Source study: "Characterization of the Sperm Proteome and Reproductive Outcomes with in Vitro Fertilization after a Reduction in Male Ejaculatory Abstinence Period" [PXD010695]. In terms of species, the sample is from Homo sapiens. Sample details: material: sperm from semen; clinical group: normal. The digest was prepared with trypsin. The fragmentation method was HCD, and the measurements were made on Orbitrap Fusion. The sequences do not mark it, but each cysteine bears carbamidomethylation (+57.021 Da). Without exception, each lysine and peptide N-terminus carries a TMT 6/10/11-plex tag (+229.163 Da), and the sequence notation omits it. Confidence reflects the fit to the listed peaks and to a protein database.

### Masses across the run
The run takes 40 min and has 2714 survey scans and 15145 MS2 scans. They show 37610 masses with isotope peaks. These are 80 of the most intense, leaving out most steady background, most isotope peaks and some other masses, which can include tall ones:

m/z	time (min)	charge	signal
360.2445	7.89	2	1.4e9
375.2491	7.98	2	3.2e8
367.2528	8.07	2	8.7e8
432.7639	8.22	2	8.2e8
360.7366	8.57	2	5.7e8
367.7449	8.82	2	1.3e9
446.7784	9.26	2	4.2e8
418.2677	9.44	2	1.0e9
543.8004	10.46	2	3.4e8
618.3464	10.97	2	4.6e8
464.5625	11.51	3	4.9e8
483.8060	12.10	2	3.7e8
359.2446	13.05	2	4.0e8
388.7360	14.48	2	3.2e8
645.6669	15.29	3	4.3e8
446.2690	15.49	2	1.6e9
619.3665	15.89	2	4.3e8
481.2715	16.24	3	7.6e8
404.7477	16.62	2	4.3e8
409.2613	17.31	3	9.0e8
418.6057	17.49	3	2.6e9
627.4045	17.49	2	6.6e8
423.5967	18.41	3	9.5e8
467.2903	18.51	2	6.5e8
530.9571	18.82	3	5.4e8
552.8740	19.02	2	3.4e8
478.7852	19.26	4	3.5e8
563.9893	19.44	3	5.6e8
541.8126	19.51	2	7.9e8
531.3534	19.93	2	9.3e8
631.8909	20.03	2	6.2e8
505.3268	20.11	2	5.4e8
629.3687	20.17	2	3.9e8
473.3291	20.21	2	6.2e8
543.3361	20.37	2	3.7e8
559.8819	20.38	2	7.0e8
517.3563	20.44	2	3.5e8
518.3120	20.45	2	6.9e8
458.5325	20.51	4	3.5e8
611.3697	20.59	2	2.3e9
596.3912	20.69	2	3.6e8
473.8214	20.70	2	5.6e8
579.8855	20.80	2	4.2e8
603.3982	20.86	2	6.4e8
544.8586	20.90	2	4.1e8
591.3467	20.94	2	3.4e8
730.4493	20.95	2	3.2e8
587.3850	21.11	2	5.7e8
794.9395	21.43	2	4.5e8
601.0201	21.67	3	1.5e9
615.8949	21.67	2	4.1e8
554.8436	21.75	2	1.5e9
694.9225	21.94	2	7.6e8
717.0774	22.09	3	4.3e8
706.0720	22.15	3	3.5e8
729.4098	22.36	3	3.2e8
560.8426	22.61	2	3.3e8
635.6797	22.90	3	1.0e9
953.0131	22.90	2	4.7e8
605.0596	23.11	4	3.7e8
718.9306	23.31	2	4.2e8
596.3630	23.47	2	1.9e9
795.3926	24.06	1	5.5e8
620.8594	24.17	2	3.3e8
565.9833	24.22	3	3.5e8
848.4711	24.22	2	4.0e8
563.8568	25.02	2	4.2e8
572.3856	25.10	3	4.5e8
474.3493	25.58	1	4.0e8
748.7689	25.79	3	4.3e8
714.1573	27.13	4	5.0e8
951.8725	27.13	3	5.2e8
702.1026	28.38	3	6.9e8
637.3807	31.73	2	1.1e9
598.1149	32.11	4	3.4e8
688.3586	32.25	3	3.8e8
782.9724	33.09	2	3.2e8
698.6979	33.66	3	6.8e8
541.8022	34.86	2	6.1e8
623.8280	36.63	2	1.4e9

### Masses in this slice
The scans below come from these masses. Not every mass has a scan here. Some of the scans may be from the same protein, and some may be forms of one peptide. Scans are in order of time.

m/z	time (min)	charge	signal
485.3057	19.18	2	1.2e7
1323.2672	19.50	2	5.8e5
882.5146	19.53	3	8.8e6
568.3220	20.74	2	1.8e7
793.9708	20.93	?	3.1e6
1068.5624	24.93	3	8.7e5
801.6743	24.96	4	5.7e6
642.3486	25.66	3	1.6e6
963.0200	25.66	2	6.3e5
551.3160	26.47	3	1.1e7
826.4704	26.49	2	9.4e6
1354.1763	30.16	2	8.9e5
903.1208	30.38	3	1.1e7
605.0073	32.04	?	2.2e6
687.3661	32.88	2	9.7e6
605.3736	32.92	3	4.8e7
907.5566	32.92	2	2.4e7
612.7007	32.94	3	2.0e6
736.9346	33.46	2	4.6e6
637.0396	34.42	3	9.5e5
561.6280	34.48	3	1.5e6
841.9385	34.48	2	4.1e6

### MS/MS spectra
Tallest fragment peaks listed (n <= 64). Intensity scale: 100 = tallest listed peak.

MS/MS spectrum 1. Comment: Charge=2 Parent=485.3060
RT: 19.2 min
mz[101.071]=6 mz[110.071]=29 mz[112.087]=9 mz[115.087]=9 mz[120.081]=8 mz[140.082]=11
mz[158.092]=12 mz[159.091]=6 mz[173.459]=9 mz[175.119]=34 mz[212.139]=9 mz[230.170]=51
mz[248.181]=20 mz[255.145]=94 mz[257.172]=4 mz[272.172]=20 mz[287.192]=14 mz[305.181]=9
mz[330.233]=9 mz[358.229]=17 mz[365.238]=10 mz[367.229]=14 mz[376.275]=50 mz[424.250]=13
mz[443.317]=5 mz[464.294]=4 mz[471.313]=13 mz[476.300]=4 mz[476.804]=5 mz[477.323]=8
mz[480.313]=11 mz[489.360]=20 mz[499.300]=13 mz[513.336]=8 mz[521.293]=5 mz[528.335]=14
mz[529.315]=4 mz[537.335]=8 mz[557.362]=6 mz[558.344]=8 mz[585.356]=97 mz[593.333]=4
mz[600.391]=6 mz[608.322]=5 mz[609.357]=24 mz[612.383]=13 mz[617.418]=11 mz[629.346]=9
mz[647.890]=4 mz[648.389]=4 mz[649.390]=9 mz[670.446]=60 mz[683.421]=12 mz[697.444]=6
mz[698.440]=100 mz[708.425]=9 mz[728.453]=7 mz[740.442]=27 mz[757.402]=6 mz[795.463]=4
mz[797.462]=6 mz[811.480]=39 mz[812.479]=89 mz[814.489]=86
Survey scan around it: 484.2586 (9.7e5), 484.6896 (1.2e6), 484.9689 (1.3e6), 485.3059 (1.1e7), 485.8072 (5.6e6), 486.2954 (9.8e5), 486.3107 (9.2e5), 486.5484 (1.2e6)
Marked peaks: {"175.119": "y1", "272.172": "y2", "499.300": "y5", "612.383": "y6", "683.421": "y7", "287.192": "b1", "358.229": "b2", "471.313": "b3", "528.335": "b4", "585.356": "b5", "698.440": "b6", "158.092": "y1-17", "255.145": "y2-17", "330.233": "a2", "443.317": "a3", "557.362": "a5", "670.446": "a6", "476.300": "prec-18^2+", "112.087": "immonium R-17", "230.170": "tag ion", "476.804": "prec-18^2+ isotope"}
Match: GALGGLPR
ID confidence: 99%
Protein: Solute carrier family 25 member 35 (SLC25A35, Q3KQZ1)

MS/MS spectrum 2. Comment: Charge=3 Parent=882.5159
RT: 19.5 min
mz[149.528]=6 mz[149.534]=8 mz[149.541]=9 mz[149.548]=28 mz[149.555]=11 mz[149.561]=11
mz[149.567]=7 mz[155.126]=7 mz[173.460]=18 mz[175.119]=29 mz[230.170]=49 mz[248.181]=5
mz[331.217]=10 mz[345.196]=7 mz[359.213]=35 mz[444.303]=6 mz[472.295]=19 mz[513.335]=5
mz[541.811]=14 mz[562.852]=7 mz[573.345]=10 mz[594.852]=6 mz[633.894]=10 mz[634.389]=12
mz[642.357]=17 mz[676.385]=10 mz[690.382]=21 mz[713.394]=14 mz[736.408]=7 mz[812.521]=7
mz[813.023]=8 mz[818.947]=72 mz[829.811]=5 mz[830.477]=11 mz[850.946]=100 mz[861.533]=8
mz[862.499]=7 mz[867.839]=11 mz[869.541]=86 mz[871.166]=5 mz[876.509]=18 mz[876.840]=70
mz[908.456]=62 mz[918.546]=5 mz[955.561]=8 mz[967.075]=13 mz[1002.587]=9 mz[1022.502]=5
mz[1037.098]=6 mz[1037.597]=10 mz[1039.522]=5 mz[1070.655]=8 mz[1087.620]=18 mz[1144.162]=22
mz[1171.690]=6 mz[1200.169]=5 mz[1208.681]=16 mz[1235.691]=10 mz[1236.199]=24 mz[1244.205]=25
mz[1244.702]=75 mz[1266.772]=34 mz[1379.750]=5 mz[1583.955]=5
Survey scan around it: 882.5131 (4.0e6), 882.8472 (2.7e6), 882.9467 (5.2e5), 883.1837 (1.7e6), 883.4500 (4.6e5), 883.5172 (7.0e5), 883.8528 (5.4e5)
Marked peaks: {"175.119": "y1", "642.357": "y5", "713.394": "y6", "1070.655": "y7", "1266.772": "y9", "633.894": "y9^2+", "812.521": "y10^2+", "869.541": "y11^2+", "955.561": "y13^2+", "1037.098": "y14^2+", "1087.620": "y15^2+", "1144.162": "y16^2+", "359.213": "b1", "472.295": "b2", "573.345": "b3", "736.408": "b4", "908.456": "b6", "1022.502": "b7", "1379.750": "b8", "690.382": "b8^2+", "967.075": "b11^2+", "1002.587": "b12^2+", "1171.690": "b15^2+", "1236.199": "b16^2+", "918.546": "y12-17^2+", "331.217": "a1", "444.303": "a2", "876.509": "prec-18^3+", "876.840": "prec-17^3+", "230.170": "tag ion", "813.023": "y10^2+ isotope", "1037.597": "y14^2+ isotope"}
Match: EITYGN[Deamidated]NKPVKAPLQER
ID confidence: 99%
Protein: Acrosin (ACR, P10323)

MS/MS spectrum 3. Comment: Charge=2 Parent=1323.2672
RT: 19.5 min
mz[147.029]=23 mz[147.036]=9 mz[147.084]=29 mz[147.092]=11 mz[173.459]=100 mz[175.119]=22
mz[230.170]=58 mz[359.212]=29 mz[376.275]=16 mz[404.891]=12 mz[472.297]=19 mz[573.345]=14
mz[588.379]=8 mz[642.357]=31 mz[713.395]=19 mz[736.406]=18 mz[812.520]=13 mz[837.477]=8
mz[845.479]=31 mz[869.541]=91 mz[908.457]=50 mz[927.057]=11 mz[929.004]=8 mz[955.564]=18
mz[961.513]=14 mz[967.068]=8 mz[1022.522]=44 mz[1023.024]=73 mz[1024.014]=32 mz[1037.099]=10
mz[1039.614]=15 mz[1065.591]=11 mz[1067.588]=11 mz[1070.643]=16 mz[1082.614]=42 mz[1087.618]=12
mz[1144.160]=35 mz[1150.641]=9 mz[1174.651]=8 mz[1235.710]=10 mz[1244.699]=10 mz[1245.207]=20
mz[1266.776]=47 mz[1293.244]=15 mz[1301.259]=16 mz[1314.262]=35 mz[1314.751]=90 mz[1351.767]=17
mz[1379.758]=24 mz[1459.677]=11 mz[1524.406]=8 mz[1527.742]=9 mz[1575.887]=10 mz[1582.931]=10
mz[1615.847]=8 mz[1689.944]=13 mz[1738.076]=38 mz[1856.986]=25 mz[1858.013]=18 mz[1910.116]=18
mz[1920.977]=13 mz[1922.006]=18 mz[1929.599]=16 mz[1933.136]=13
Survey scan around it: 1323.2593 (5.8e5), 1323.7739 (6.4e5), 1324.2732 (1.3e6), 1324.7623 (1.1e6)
The same neutral mass as scan 2, at another charge and at about the same time. Shared peaks include that scan's y7, y9, y10^2+, y11^2+, y13^2+, y14^2+, y15^2+ and y16^2+.
Marked peaks: {"175.119": "y1", "642.357": "y5", "713.395": "y6", "1070.643": "y7", "1266.776": "y9", "812.520": "y10^2+", "1738.076": "y11", "869.541": "y11^2+", "927.057": "y12^2+", "1910.116": "y13", "955.564": "y13^2+", "1037.099": "y14^2+", "1087.618": "y15^2+", "1144.160": "y16^2+", "359.212": "b1", "472.297": "b2", "573.345": "b3", "736.406": "b4", "908.457": "b6", "1379.758": "b8", "1575.887": "b10", "1933.136": "b11", "967.068": "b11^2+", "1351.767": "a8", "1314.262": "prec-18^2+", "1314.751": "prec-17^2+", "230.170": "tag ion"}
Match: EITYGN[Deamidated]NKPVKAPLQER
ID confidence: 99%
Protein: Acrosin (ACR, P10323)

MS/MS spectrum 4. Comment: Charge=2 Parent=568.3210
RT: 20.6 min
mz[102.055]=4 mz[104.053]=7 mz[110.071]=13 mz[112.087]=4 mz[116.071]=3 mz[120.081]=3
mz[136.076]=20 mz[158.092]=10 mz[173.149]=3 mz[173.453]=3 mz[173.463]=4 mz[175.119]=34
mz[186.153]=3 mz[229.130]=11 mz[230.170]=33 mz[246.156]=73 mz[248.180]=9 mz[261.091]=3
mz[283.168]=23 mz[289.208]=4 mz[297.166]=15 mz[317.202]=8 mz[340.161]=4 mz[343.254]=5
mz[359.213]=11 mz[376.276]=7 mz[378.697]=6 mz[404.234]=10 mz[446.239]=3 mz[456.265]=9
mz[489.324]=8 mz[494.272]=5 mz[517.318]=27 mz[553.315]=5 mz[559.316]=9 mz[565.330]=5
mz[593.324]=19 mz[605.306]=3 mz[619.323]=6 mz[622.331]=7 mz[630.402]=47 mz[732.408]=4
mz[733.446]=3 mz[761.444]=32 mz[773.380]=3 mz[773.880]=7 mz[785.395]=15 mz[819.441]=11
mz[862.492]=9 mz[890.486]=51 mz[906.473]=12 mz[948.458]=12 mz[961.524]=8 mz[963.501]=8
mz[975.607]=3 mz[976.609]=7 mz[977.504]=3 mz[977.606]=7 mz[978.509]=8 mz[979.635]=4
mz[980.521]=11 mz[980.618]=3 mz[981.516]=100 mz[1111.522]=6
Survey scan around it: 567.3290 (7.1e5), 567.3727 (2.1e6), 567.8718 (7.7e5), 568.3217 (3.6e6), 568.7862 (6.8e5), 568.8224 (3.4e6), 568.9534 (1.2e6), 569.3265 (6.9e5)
Marked peaks: {"175.119": "y1", "246.156": "y2", "619.323": "y5", "732.408": "y6", "819.441": "y7", "317.202": "b1", "404.234": "b2", "517.318": "b3", "630.402": "b4", "761.444": "b5", "890.486": "b6", "961.524": "b7", "158.092": "y1-17", "229.130": "y2-17", "289.208": "a1", "489.324": "a3", "733.446": "a5", "862.492": "a6", "559.316": "prec-18^2+", "261.091": "internal ME", "102.055": "immonium E", "104.053": "immonium M", "112.087": "immonium R-17", "230.170": "tag ion"}
Match: SSILMEAR
ID confidence: 99%
Protein: Acrosin (ACR, P10323)

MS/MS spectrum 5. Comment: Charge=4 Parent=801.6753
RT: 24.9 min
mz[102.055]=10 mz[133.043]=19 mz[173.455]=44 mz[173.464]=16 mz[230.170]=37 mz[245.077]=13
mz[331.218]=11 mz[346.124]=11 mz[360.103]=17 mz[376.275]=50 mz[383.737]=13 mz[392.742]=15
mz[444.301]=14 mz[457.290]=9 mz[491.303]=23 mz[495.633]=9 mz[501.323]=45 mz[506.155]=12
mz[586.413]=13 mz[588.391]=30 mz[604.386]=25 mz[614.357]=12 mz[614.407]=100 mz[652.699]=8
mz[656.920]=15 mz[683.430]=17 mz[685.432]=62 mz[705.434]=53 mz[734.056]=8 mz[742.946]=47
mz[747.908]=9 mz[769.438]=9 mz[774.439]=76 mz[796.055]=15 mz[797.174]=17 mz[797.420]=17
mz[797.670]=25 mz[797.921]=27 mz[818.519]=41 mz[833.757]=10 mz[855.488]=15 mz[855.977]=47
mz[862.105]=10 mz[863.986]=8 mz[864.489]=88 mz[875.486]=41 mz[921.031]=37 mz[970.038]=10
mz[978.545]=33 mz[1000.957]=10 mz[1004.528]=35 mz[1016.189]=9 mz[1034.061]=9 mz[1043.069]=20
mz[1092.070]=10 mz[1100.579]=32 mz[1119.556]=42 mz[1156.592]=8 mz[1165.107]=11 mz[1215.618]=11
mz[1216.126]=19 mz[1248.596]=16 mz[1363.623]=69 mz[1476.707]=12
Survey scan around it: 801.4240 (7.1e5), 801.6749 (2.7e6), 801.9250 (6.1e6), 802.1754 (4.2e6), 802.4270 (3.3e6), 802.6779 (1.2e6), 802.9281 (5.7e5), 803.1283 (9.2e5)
Marked peaks: {"376.275": "y1", "491.303": "y2", "604.386": "y3", "705.434": "y4", "818.519": "y5", "588.391": "y6^2+", "656.920": "y7^2+", "685.432": "y8^2+", "457.290": "y8^3+", "742.946": "y9^2+", "495.633": "y9^3+", "864.489": "y11^2+", "921.031": "y12^2+", "614.357": "y12^3+", "978.545": "y13^2+", "652.699": "y13^3+", "1043.069": "y14^2+", "1100.579": "y15^2+", "734.056": "y15^3+", "1165.107": "y16^2+", "1215.618": "y17^2+", "331.218": "b1", "444.301": "b2", "501.323": "b3", "614.407": "b4", "774.439": "b5", "875.486": "b6", "1004.528": "b7", "1119.556": "b8", "1248.596": "b9", "1363.623": "b10", "1476.707": "b11", "796.055": "b17^3+", "833.757": "b18^3+", "855.488": "y11-18^2+", "855.977": "y11-17^2+", "970.038": "y13-17^2+", "1034.061": "y14-18^2+", "1092.070": "y15-17^2+", "1156.592": "y16-17^2+", "586.413": "a4", "797.174": "prec-18^4+", "797.420": "prec-17^4+", "245.077": "internal ED", "346.124": "internal TED", "360.103": "internal DED", "506.155": "internal CTED", "102.055": "immonium E", "133.043": "immonium C(cam)", "230.170": "tag ion", "797.670": "prec-17^4+ isotope", "797.921": "prec-17^4+ 2nd isotope", "1216.126": "y17^2+ isotope"}
Match: TLGLCTEDEDLQDDGHKITLDK
ID confidence: 99%
Protein: EF-hand calcium-binding domain-containing protein 10 (EFCAB10, A6NFE3)

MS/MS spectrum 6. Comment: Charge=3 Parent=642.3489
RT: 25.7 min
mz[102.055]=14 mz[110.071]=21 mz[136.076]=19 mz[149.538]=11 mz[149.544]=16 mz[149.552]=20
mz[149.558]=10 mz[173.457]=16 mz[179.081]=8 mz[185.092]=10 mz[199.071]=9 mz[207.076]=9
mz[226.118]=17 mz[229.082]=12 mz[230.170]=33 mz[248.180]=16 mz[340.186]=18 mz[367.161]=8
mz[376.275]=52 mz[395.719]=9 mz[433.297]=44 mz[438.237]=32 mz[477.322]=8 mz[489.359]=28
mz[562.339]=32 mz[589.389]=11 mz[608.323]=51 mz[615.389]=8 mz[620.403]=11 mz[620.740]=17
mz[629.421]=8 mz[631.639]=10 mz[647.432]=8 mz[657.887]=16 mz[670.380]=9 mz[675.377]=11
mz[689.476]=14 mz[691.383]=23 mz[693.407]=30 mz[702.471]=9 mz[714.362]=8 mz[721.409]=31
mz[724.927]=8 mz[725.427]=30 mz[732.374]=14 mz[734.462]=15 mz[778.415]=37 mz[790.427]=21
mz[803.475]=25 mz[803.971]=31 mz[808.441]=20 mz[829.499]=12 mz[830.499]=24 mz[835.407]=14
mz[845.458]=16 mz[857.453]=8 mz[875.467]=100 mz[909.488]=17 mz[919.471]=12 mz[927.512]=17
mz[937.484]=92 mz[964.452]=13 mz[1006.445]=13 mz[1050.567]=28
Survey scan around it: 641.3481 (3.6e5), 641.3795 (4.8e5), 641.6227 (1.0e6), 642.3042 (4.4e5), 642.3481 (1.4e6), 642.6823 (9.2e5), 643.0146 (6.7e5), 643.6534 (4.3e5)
Marked peaks: {"376.275": "y1", "433.297": "y2", "562.339": "y3", "691.383": "y4", "778.415": "y5", "875.467": "y6", "438.237": "y6^2+", "608.323": "b4", "721.409": "b5", "808.441": "b6", "937.484": "b7", "1050.567": "b8", "857.453": "y6-18", "790.427": "b6-18", "919.471": "b7-18", "909.488": "a7", "185.092": "internal PS", "340.186": "internal ELP", "102.055": "immonium E", "230.170": "tag ion"}
Match: SSGFISELPSEEGK
ID confidence: 99%
Protein: F-actin-uncapping protein LRRC16A (CARMIL1, Q5VZK9)

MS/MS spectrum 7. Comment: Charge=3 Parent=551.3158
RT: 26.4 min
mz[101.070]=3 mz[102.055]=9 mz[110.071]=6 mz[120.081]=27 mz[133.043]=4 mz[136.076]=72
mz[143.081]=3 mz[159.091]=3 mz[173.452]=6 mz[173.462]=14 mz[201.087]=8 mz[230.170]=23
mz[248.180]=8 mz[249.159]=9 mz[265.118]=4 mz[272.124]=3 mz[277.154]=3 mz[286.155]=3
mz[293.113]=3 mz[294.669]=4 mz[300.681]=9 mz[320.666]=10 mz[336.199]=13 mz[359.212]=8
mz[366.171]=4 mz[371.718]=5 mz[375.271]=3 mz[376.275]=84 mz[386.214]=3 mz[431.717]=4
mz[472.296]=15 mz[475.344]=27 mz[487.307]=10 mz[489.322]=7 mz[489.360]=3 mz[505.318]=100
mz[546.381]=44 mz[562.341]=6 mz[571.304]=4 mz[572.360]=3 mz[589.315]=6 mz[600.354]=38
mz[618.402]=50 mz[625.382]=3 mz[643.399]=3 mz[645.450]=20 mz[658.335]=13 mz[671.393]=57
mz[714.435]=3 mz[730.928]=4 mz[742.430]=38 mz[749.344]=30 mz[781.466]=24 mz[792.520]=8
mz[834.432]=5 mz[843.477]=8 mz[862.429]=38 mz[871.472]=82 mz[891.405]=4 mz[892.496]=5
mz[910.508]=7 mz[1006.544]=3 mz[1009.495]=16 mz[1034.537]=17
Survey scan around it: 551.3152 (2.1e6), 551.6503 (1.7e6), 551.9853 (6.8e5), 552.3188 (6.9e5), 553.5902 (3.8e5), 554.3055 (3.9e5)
Marked peaks: {"376.275": "y1", "505.318": "y2", "618.402": "y3", "781.466": "y4", "910.508": "y5", "359.212": "b1", "472.296": "b2", "600.354": "b3", "671.393": "b4", "742.430": "b5", "871.472": "b6", "1034.537": "b7", "487.307": "y2-18", "892.496": "y5-18", "572.360": "a3", "643.399": "a4", "714.435": "a5", "843.477": "a6", "1006.544": "a7", "143.081": "internal AA", "201.087": "internal AE", "249.159": "internal YL-28", "265.118": "internal EY-28", "272.124": "internal AAE", "277.154": "internal YL", "293.113": "internal EY", "101.070": "immonium Q", "102.055": "immonium E", "136.076": "immonium Y", "230.170": "tag ion"}
Match: ELQAAEYLEK
ID confidence: 99%
Protein: EF-hand calcium-binding domain-containing protein 10 (EFCAB10, A6NFE3)

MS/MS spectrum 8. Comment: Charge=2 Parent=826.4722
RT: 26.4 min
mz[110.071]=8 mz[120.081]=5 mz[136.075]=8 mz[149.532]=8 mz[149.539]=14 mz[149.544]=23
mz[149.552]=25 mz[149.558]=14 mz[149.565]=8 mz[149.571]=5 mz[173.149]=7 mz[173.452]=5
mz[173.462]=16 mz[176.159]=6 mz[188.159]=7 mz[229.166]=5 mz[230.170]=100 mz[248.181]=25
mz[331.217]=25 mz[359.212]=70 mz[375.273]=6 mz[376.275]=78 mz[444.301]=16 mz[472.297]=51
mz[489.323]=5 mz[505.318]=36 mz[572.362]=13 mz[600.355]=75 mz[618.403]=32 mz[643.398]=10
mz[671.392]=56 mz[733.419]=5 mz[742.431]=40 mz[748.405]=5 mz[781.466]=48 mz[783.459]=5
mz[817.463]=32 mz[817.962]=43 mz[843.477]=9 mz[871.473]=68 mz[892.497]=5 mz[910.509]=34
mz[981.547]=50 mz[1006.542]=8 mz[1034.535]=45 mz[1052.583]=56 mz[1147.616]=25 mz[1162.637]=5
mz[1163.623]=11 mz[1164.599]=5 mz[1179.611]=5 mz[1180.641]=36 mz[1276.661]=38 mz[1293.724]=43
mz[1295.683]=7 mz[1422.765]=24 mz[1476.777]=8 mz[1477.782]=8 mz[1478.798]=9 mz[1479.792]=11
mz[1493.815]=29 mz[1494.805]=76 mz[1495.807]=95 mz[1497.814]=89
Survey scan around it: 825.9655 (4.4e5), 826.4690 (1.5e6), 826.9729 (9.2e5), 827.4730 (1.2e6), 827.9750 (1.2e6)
Same neutral mass as scan 7, at another charge and at about the same time. Recurring here: that scan's b5, b6, b7, y1, y2, y3, y4 and y5.
Marked peaks: {"376.275": "y1", "505.318": "y2", "618.403": "y3", "781.466": "y4", "910.509": "y5", "981.547": "y6", "1052.583": "y7", "1180.641": "y8", "1293.724": "y9", "359.212": "b1", "472.297": "b2", "600.355": "b3", "671.392": "b4", "742.431": "b5", "871.473": "b6", "1034.535": "b7", "1147.616": "b8", "1276.661": "b9", "892.497": "y5-18", "1162.637": "y8-18", "1163.623": "y8-17", "331.217": "a1", "444.301": "a2", "572.362": "a3", "643.398": "a4", "843.477": "a6", "1006.542": "a7", "817.463": "prec-18^2+", "817.962": "prec-17^2+", "136.075": "immonium Y", "230.170": "tag ion"}
Match: ELQAAEYLEK
ID confidence: 99%
Protein: EF-hand calcium-binding domain-containing protein 10 (EFCAB10, A6NFE3)

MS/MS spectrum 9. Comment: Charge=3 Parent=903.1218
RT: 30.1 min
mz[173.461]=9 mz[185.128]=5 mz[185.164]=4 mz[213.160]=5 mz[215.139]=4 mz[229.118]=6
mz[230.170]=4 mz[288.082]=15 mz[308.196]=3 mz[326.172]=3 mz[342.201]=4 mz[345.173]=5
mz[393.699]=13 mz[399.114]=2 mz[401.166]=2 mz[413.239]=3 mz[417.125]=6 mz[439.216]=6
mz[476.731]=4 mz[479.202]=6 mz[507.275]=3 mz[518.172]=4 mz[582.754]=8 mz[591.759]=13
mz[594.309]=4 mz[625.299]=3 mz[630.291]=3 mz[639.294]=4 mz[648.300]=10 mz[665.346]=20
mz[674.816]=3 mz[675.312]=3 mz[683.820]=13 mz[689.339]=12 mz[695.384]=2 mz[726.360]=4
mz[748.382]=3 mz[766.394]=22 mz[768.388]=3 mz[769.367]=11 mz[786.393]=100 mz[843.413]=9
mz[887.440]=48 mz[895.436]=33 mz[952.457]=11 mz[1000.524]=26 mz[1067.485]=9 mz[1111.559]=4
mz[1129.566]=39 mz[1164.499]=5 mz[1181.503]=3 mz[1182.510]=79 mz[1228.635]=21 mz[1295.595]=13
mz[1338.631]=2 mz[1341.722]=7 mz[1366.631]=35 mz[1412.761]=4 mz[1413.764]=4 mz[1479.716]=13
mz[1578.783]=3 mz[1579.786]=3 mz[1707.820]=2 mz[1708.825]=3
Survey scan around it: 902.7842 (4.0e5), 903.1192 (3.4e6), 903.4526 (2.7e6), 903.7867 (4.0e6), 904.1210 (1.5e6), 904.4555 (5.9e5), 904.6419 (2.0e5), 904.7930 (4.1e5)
Marked peaks: {"479.202": "y4", "689.339": "y6", "345.173": "y6^2+", "786.393": "y7", "393.699": "y7^2+", "887.440": "y8", "1000.524": "y9", "1129.566": "y10", "1228.635": "y11", "1341.722": "y12", "1412.761": "y13", "507.275": "b2", "594.309": "b3", "665.346": "b4", "766.394": "b5", "895.436": "b6", "952.457": "b7", "1067.485": "b8", "1182.510": "b9", "1295.595": "b10", "1366.631": "b11", "1479.716": "b12", "1578.783": "b13", "1707.820": "b14", "768.388": "y7-18", "769.367": "y7-17", "1111.559": "y10-18", "748.382": "b5-18", "1164.499": "b9-18", "1338.631": "a11", "185.128": "internal IA", "185.164": "internal LV-28", "213.160": "internal LV", "215.139": "internal IT", "229.118": "internal DI", "288.082": "internal GN[Deamidated]D", "308.196": "internal PPI", "342.201": "internal LVE", "401.166": "internal GN[Deamidated]DI", "413.239": "internal DIAL", "417.125": "internal EGN[Deamidated]D", "230.170": "tag ion", "1413.764": "y13 isotope", "1579.786": "b13 isotope", "1708.825": "b14 isotope"}
Match: YNSATEGN[Deamidated]DIALVEITPPISCGR
ID confidence: 99%
Protein: Acrosin (ACR, P10323)

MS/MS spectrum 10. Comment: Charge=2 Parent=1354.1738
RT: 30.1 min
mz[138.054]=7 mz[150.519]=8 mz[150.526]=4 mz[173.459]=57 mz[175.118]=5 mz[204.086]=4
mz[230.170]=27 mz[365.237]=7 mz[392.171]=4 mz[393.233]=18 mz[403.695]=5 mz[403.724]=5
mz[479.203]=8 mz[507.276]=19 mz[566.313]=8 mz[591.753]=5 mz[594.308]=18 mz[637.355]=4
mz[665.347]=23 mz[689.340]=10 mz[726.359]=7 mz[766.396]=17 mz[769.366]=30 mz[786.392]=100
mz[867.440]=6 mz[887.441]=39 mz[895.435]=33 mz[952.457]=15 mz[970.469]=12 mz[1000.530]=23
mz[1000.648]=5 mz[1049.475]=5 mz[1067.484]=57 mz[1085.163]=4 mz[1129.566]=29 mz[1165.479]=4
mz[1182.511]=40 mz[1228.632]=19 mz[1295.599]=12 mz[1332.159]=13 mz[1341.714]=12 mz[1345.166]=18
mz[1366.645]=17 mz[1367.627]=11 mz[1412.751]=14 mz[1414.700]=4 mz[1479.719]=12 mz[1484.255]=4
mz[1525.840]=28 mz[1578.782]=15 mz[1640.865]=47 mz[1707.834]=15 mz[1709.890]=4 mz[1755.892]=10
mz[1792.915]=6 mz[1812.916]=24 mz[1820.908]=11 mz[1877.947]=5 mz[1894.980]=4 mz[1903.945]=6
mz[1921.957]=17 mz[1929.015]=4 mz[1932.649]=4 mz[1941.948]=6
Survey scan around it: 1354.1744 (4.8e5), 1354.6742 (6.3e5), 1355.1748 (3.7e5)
Same neutral mass as scan 9, at another charge and at about the same time. Shared peaks include scan 9's y6, y7, y8, y9, y10, y11, y12 and y13.
Marked peaks: {"175.118": "y1", "392.171": "y3", "479.203": "y4", "689.340": "y6", "786.392": "y7", "887.441": "y8", "1000.530": "y9", "1129.566": "y10", "1228.632": "y11", "1341.714": "y12", "1412.751": "y13", "1525.840": "y14", "1640.865": "y15", "1755.892": "y16", "1812.916": "y17", "1941.948": "y18", "393.233": "b1", "507.276": "b2", "594.308": "b3", "665.347": "b4", "766.396": "b5", "895.435": "b6", "952.457": "b7", "1067.484": "b8", "1182.511": "b9", "1295.599": "b10", "1479.719": "b12", "1578.782": "b13", "1707.834": "b14", "1820.908": "b15", "1921.957": "b16", "769.366": "y7-17", "1049.475": "b8-18", "1165.479": "b9-17", "1903.945": "b16-18", "365.237": "a1", "566.313": "a3", "867.440": "a6", "1792.915": "a15", "1345.166": "prec-18^2+", "230.170": "tag ion"}
Match: YNSATEGN[Deamidated]DIALVEITPPISCGR
ID confidence: 99%
Protein: Acrosin (ACR, P10323)

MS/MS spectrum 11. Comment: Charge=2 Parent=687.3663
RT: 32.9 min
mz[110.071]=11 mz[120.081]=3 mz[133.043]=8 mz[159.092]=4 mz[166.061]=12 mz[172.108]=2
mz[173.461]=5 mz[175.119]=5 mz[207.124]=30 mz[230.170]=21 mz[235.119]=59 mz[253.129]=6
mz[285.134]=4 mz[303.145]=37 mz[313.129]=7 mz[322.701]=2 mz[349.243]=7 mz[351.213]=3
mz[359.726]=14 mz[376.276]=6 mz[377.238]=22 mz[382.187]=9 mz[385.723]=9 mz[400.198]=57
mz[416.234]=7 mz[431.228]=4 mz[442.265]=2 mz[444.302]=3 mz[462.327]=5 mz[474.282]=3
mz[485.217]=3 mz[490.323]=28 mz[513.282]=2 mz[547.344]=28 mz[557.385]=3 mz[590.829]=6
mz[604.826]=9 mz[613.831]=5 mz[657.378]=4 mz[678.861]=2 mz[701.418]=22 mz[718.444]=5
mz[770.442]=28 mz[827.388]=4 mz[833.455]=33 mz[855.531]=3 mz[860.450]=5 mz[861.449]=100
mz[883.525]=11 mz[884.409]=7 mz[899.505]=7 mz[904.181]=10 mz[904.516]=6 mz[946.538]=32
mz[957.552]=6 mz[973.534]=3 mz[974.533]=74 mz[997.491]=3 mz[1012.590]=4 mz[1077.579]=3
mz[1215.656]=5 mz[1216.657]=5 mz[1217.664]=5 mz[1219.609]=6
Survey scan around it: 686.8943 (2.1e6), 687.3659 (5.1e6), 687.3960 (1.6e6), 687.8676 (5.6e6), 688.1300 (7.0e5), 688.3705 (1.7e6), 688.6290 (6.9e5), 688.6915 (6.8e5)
Marked peaks: {"303.145": "y2", "400.198": "y3", "513.282": "y4", "827.388": "y7", "884.409": "y8", "997.491": "y9", "377.238": "b1", "490.323": "b2", "547.344": "b3", "701.418": "b5", "861.449": "b6", "974.533": "b7", "604.826": "b9^2+", "285.134": "y2-18", "382.187": "y3-18", "349.243": "a1", "462.327": "a2", "833.455": "a6", "946.538": "a7", "207.124": "internal PH-28", "235.119": "internal PH", "110.071": "immonium H", "120.081": "immonium F", "133.043": "immonium C(cam)", "230.170": "tag ion"}
Match: FIGPGCLPHF
ID confidence: 99%
Protein: Acrosin (ACR, P10323)

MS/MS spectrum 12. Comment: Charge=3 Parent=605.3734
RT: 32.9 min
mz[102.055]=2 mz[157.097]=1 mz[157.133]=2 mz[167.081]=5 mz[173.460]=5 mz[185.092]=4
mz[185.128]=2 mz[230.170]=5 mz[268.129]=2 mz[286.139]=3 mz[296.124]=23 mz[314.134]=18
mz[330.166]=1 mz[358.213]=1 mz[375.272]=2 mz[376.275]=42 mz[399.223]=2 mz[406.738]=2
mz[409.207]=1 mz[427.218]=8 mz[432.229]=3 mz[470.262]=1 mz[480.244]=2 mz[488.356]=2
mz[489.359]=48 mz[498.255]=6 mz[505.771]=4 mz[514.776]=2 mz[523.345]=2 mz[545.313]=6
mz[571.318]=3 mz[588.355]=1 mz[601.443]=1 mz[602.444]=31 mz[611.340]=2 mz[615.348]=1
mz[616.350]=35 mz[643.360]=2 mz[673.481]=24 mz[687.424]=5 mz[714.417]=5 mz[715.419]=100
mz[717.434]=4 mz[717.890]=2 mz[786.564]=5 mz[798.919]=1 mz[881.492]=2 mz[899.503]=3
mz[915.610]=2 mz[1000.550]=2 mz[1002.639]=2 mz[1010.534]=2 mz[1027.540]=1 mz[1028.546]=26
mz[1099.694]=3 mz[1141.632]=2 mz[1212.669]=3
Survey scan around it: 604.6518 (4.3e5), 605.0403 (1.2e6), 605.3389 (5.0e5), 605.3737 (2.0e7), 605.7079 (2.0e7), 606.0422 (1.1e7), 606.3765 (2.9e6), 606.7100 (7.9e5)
Marked peaks: {"376.275": "y1", "489.359": "y2", "602.444": "y3", "673.481": "y4", "786.564": "y5", "915.610": "y6", "1002.639": "y7", "1099.694": "y8", "432.229": "b2", "545.313": "b3", "616.350": "b4", "715.419": "b5", "899.503": "b7", "1028.546": "b8", "1141.632": "b9", "1212.669": "b10", "881.492": "b7-18", "1010.534": "b8-18", "588.355": "a4", "687.424": "a5", "1000.550": "a8", "157.097": "internal PS-28", "157.133": "internal LA-28", "167.081": "internal PS-18", "185.092": "internal PS", "185.128": "internal LA", "296.124": "internal PSE-18", "314.134": "internal PSE", "330.166": "internal SEL", "399.223": "internal DLAV", "427.218": "internal PSEL", "498.255": "internal PSELA", "611.340": "internal PSELAL", "102.055": "immonium E", "230.170": "tag ion"}
Match: SDLAVPSELALLK
ID confidence: 99%
Protein: Galectin-3-binding protein (LGALS3BP, Q08380)

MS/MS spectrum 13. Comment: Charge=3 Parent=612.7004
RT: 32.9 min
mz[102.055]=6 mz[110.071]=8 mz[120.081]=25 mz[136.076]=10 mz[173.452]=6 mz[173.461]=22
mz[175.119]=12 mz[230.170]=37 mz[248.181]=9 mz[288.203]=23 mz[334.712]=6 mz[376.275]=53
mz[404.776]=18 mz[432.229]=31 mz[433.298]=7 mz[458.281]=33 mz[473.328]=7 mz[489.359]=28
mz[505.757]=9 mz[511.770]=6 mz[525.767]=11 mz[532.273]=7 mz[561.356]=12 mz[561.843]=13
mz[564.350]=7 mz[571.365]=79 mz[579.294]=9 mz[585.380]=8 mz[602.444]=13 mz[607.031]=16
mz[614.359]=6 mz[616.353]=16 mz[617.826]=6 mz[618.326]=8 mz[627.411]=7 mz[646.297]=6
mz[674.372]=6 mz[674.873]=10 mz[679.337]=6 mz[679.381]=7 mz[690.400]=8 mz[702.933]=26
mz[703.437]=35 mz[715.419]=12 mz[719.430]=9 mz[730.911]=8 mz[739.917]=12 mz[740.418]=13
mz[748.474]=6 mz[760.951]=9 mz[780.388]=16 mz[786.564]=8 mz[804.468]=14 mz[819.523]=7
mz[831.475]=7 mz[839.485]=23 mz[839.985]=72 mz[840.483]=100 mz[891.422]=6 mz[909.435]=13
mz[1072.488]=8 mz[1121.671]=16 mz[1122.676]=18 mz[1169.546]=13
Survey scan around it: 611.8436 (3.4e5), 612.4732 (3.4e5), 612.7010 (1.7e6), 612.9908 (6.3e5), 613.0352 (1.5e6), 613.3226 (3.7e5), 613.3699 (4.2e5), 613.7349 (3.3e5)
Relative to scan 12, this peptide measures about 21.98 Da heavier. Recurring here: that scan's b2, b4, b5, y1, y2, y3 and y5. Shifted by that mass: scan 12's y8 to 1121.671.
Marked peaks: {"376.275": "y1", "489.359": "y2", "602.444": "y3", "786.564": "y5", "1121.671": "y8", "702.933": "y11^2+", "432.229": "b2", "616.353": "b4", "715.419": "b5", "230.170": "tag ion", "703.437": "y11^2+ isotope", "1122.676": "y8 isotope"}
Match: SDLAVPSELALLK plus a sodium ion in place of a proton (+21.982 Da), site not determined
ID confidence: 90%
Protein: Galectin-3-binding protein (LGALS3BP, Q08380)

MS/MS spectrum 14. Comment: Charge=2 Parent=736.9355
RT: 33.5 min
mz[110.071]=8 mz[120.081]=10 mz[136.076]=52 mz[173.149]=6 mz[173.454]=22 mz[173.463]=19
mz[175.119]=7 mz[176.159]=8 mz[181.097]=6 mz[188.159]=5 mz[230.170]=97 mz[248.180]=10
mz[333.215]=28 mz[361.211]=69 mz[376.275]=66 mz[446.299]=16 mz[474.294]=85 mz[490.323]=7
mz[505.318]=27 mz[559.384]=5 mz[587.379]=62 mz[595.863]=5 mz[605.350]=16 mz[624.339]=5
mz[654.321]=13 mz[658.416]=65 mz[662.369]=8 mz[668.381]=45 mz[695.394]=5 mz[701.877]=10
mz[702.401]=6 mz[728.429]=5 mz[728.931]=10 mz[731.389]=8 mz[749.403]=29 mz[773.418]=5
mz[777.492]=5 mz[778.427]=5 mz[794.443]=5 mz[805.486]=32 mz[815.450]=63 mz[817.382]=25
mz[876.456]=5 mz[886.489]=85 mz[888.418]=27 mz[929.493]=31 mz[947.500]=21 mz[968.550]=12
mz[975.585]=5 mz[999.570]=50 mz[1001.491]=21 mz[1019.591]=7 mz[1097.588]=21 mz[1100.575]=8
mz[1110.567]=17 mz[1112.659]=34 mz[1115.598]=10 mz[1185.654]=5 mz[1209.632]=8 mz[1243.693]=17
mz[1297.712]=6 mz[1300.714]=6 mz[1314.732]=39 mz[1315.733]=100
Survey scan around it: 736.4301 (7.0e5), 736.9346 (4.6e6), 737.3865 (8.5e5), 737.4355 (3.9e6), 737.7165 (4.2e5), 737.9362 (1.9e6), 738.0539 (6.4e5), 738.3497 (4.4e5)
Marked peaks: {"376.275": "y1", "505.318": "y2", "668.381": "y3", "815.450": "y4", "886.489": "y5", "999.570": "y6", "1112.659": "y7", "361.211": "b1", "474.294": "b2", "587.379": "b3", "658.416": "b4", "805.486": "b5", "968.550": "b6", "1097.588": "b7", "333.215": "a1", "446.299": "a2", "559.384": "a3", "777.492": "a5", "120.081": "immonium F", "136.076": "immonium Y", "230.170": "tag ion"}
Match: MLLAFYEK
ID confidence: 99%
Protein: Fucose-1-phosphate guanylyltransferase (FPGT, O14772)

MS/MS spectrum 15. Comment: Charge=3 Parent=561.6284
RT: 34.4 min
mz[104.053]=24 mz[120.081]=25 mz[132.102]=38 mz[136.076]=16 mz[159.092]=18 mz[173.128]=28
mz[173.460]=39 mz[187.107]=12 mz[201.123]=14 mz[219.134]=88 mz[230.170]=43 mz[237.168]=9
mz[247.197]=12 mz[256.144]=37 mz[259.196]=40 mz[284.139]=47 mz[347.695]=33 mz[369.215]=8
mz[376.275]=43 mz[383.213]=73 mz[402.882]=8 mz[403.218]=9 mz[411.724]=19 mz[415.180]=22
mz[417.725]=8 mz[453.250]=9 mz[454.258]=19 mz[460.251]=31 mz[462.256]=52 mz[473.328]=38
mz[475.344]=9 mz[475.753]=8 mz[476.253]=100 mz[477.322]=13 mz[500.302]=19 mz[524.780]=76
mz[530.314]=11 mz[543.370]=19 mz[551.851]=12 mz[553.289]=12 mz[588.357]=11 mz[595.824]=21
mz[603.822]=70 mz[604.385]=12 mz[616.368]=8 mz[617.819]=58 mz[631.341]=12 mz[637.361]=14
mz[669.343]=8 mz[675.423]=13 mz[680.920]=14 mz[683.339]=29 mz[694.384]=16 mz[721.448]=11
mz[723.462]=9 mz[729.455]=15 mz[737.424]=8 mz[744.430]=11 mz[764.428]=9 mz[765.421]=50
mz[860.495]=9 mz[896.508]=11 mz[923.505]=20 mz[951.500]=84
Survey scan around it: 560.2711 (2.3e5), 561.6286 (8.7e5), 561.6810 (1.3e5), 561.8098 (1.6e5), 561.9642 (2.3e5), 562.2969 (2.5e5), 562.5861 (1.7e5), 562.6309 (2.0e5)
Marked peaks: {"132.102": "y1", "219.134": "y2", "500.302": "b3", "637.361": "b4", "694.384": "b5", "347.695": "b5^2+", "765.421": "b6", "383.213": "b6^2+", "951.500": "b7", "476.253": "b7^2+", "524.780": "b8^2+", "617.819": "b9^2+", "683.339": "b10^2+", "201.123": "y2-18", "737.424": "a6", "923.505": "a7", "187.107": "internal VS", "256.144": "internal WP-28", "284.139": "internal WP", "415.180": "internal PWM", "104.053": "immonium M", "159.092": "immonium W", "230.170": "tag ion"}
Match: AAQHGAWPWMVSL
ID confidence: 99%
Protein: Acrosin (ACR, P10323)

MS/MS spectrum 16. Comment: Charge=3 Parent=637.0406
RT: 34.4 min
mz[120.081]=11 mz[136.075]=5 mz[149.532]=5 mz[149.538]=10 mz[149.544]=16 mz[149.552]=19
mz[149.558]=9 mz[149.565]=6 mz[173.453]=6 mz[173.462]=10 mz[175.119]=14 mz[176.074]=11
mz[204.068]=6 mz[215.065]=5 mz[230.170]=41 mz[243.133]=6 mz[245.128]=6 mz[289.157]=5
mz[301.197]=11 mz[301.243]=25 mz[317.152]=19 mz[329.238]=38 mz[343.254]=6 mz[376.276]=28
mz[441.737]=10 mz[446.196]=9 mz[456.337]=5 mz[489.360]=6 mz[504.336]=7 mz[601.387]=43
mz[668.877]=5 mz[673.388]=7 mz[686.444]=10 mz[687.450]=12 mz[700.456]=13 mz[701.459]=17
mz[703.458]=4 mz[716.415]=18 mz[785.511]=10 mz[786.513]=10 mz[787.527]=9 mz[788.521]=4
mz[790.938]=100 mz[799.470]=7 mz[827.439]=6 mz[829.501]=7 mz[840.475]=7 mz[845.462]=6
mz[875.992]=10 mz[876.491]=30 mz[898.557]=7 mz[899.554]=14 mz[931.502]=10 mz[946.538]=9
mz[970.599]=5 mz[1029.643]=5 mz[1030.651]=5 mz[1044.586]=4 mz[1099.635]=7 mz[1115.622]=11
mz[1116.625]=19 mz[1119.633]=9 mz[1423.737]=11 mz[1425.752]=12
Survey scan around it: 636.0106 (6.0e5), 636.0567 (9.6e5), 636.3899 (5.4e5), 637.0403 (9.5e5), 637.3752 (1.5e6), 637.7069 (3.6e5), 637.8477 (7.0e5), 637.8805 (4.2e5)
Marked peaks: {"376.276": "y1", "489.360": "y2", "700.456": "y4", "668.877": "y9^2+", "790.938": "y11^2+", "329.238": "b1", "686.444": "b4", "785.511": "b5", "301.243": "a1", "120.081": "immonium F", "230.170": "tag ion"}
Match: VPFLVLECPNLK + a sodium ion in place of a proton (+21.982 Da) (site open)
ID confidence: 90%
Protein: Oligosaccharyltransferase complex subunit OSTC (OSTC, Q9NRP0)

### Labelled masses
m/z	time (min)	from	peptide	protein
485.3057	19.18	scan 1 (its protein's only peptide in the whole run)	GALGGLPR	SLC25A35 (rests on one peptide)
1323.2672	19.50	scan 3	EITYGN[Deamidated]NKPVKAPLQER	ACR
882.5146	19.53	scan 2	EITYGN[Deamidated]NKPVKAPLQER	ACR
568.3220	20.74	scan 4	SSILMEAR	ACR
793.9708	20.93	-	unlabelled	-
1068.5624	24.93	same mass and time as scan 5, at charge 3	TLGLCTEDEDLQDDGHKITLDK	EFCAB10
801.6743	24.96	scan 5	TLGLCTEDEDLQDDGHKITLDK	EFCAB10
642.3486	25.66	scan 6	SSGFISELPSEEGK	CARMIL1
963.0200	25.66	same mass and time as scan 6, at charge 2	SSGFISELPSEEGK	CARMIL1
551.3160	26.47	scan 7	ELQAAEYLEK	EFCAB10
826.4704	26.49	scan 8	ELQAAEYLEK	EFCAB10
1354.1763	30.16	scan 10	YNSATEGN[Deamidated]DIALVEITPPISCGR	ACR
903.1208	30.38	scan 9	YNSATEGN[Deamidated]DIALVEITPPISCGR	ACR
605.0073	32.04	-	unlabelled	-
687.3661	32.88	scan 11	FIGPGCLPHF	ACR
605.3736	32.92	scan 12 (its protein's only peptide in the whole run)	SDLAVPSELALLK	LGALS3BP (rests on one peptide)
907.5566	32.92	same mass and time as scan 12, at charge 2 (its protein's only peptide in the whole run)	SDLAVPSELALLK	LGALS3BP (rests on one peptide)
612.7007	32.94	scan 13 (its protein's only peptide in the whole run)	SDLAVPSELALLK, carrying a sodium ion in place of a proton (+21.982 Da) at an undetermined site	LGALS3BP (rests on one peptide)
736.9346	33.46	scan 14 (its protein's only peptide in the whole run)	MLLAFYEK	FPGT (rests on one peptide)
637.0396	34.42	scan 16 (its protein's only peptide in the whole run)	VPFLVLECPNLK, carrying a sodium ion in place of a proton (+21.982 Da) at an undetermined site	OSTC (rests on one peptide)
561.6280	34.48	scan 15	AAQHGAWPWMVSL	ACR
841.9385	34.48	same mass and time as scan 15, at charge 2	AAQHGAWPWMVSL	ACR

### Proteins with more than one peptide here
- Scans 2, 3, 4, 9, 10, 11 and 15: 5 peptides of Acrosin (ACR, P10323). These scans cover residues 48-60, 107-123, 134-166 and 193-200 of its 421 residues.
- Scans 5, 7 and 8: 2 peptides of EF-hand calcium-binding domain-containing protein 10 (EFCAB10, A6NFE3). These scans cover residues 7-16 and 94-115 of its 127 residues.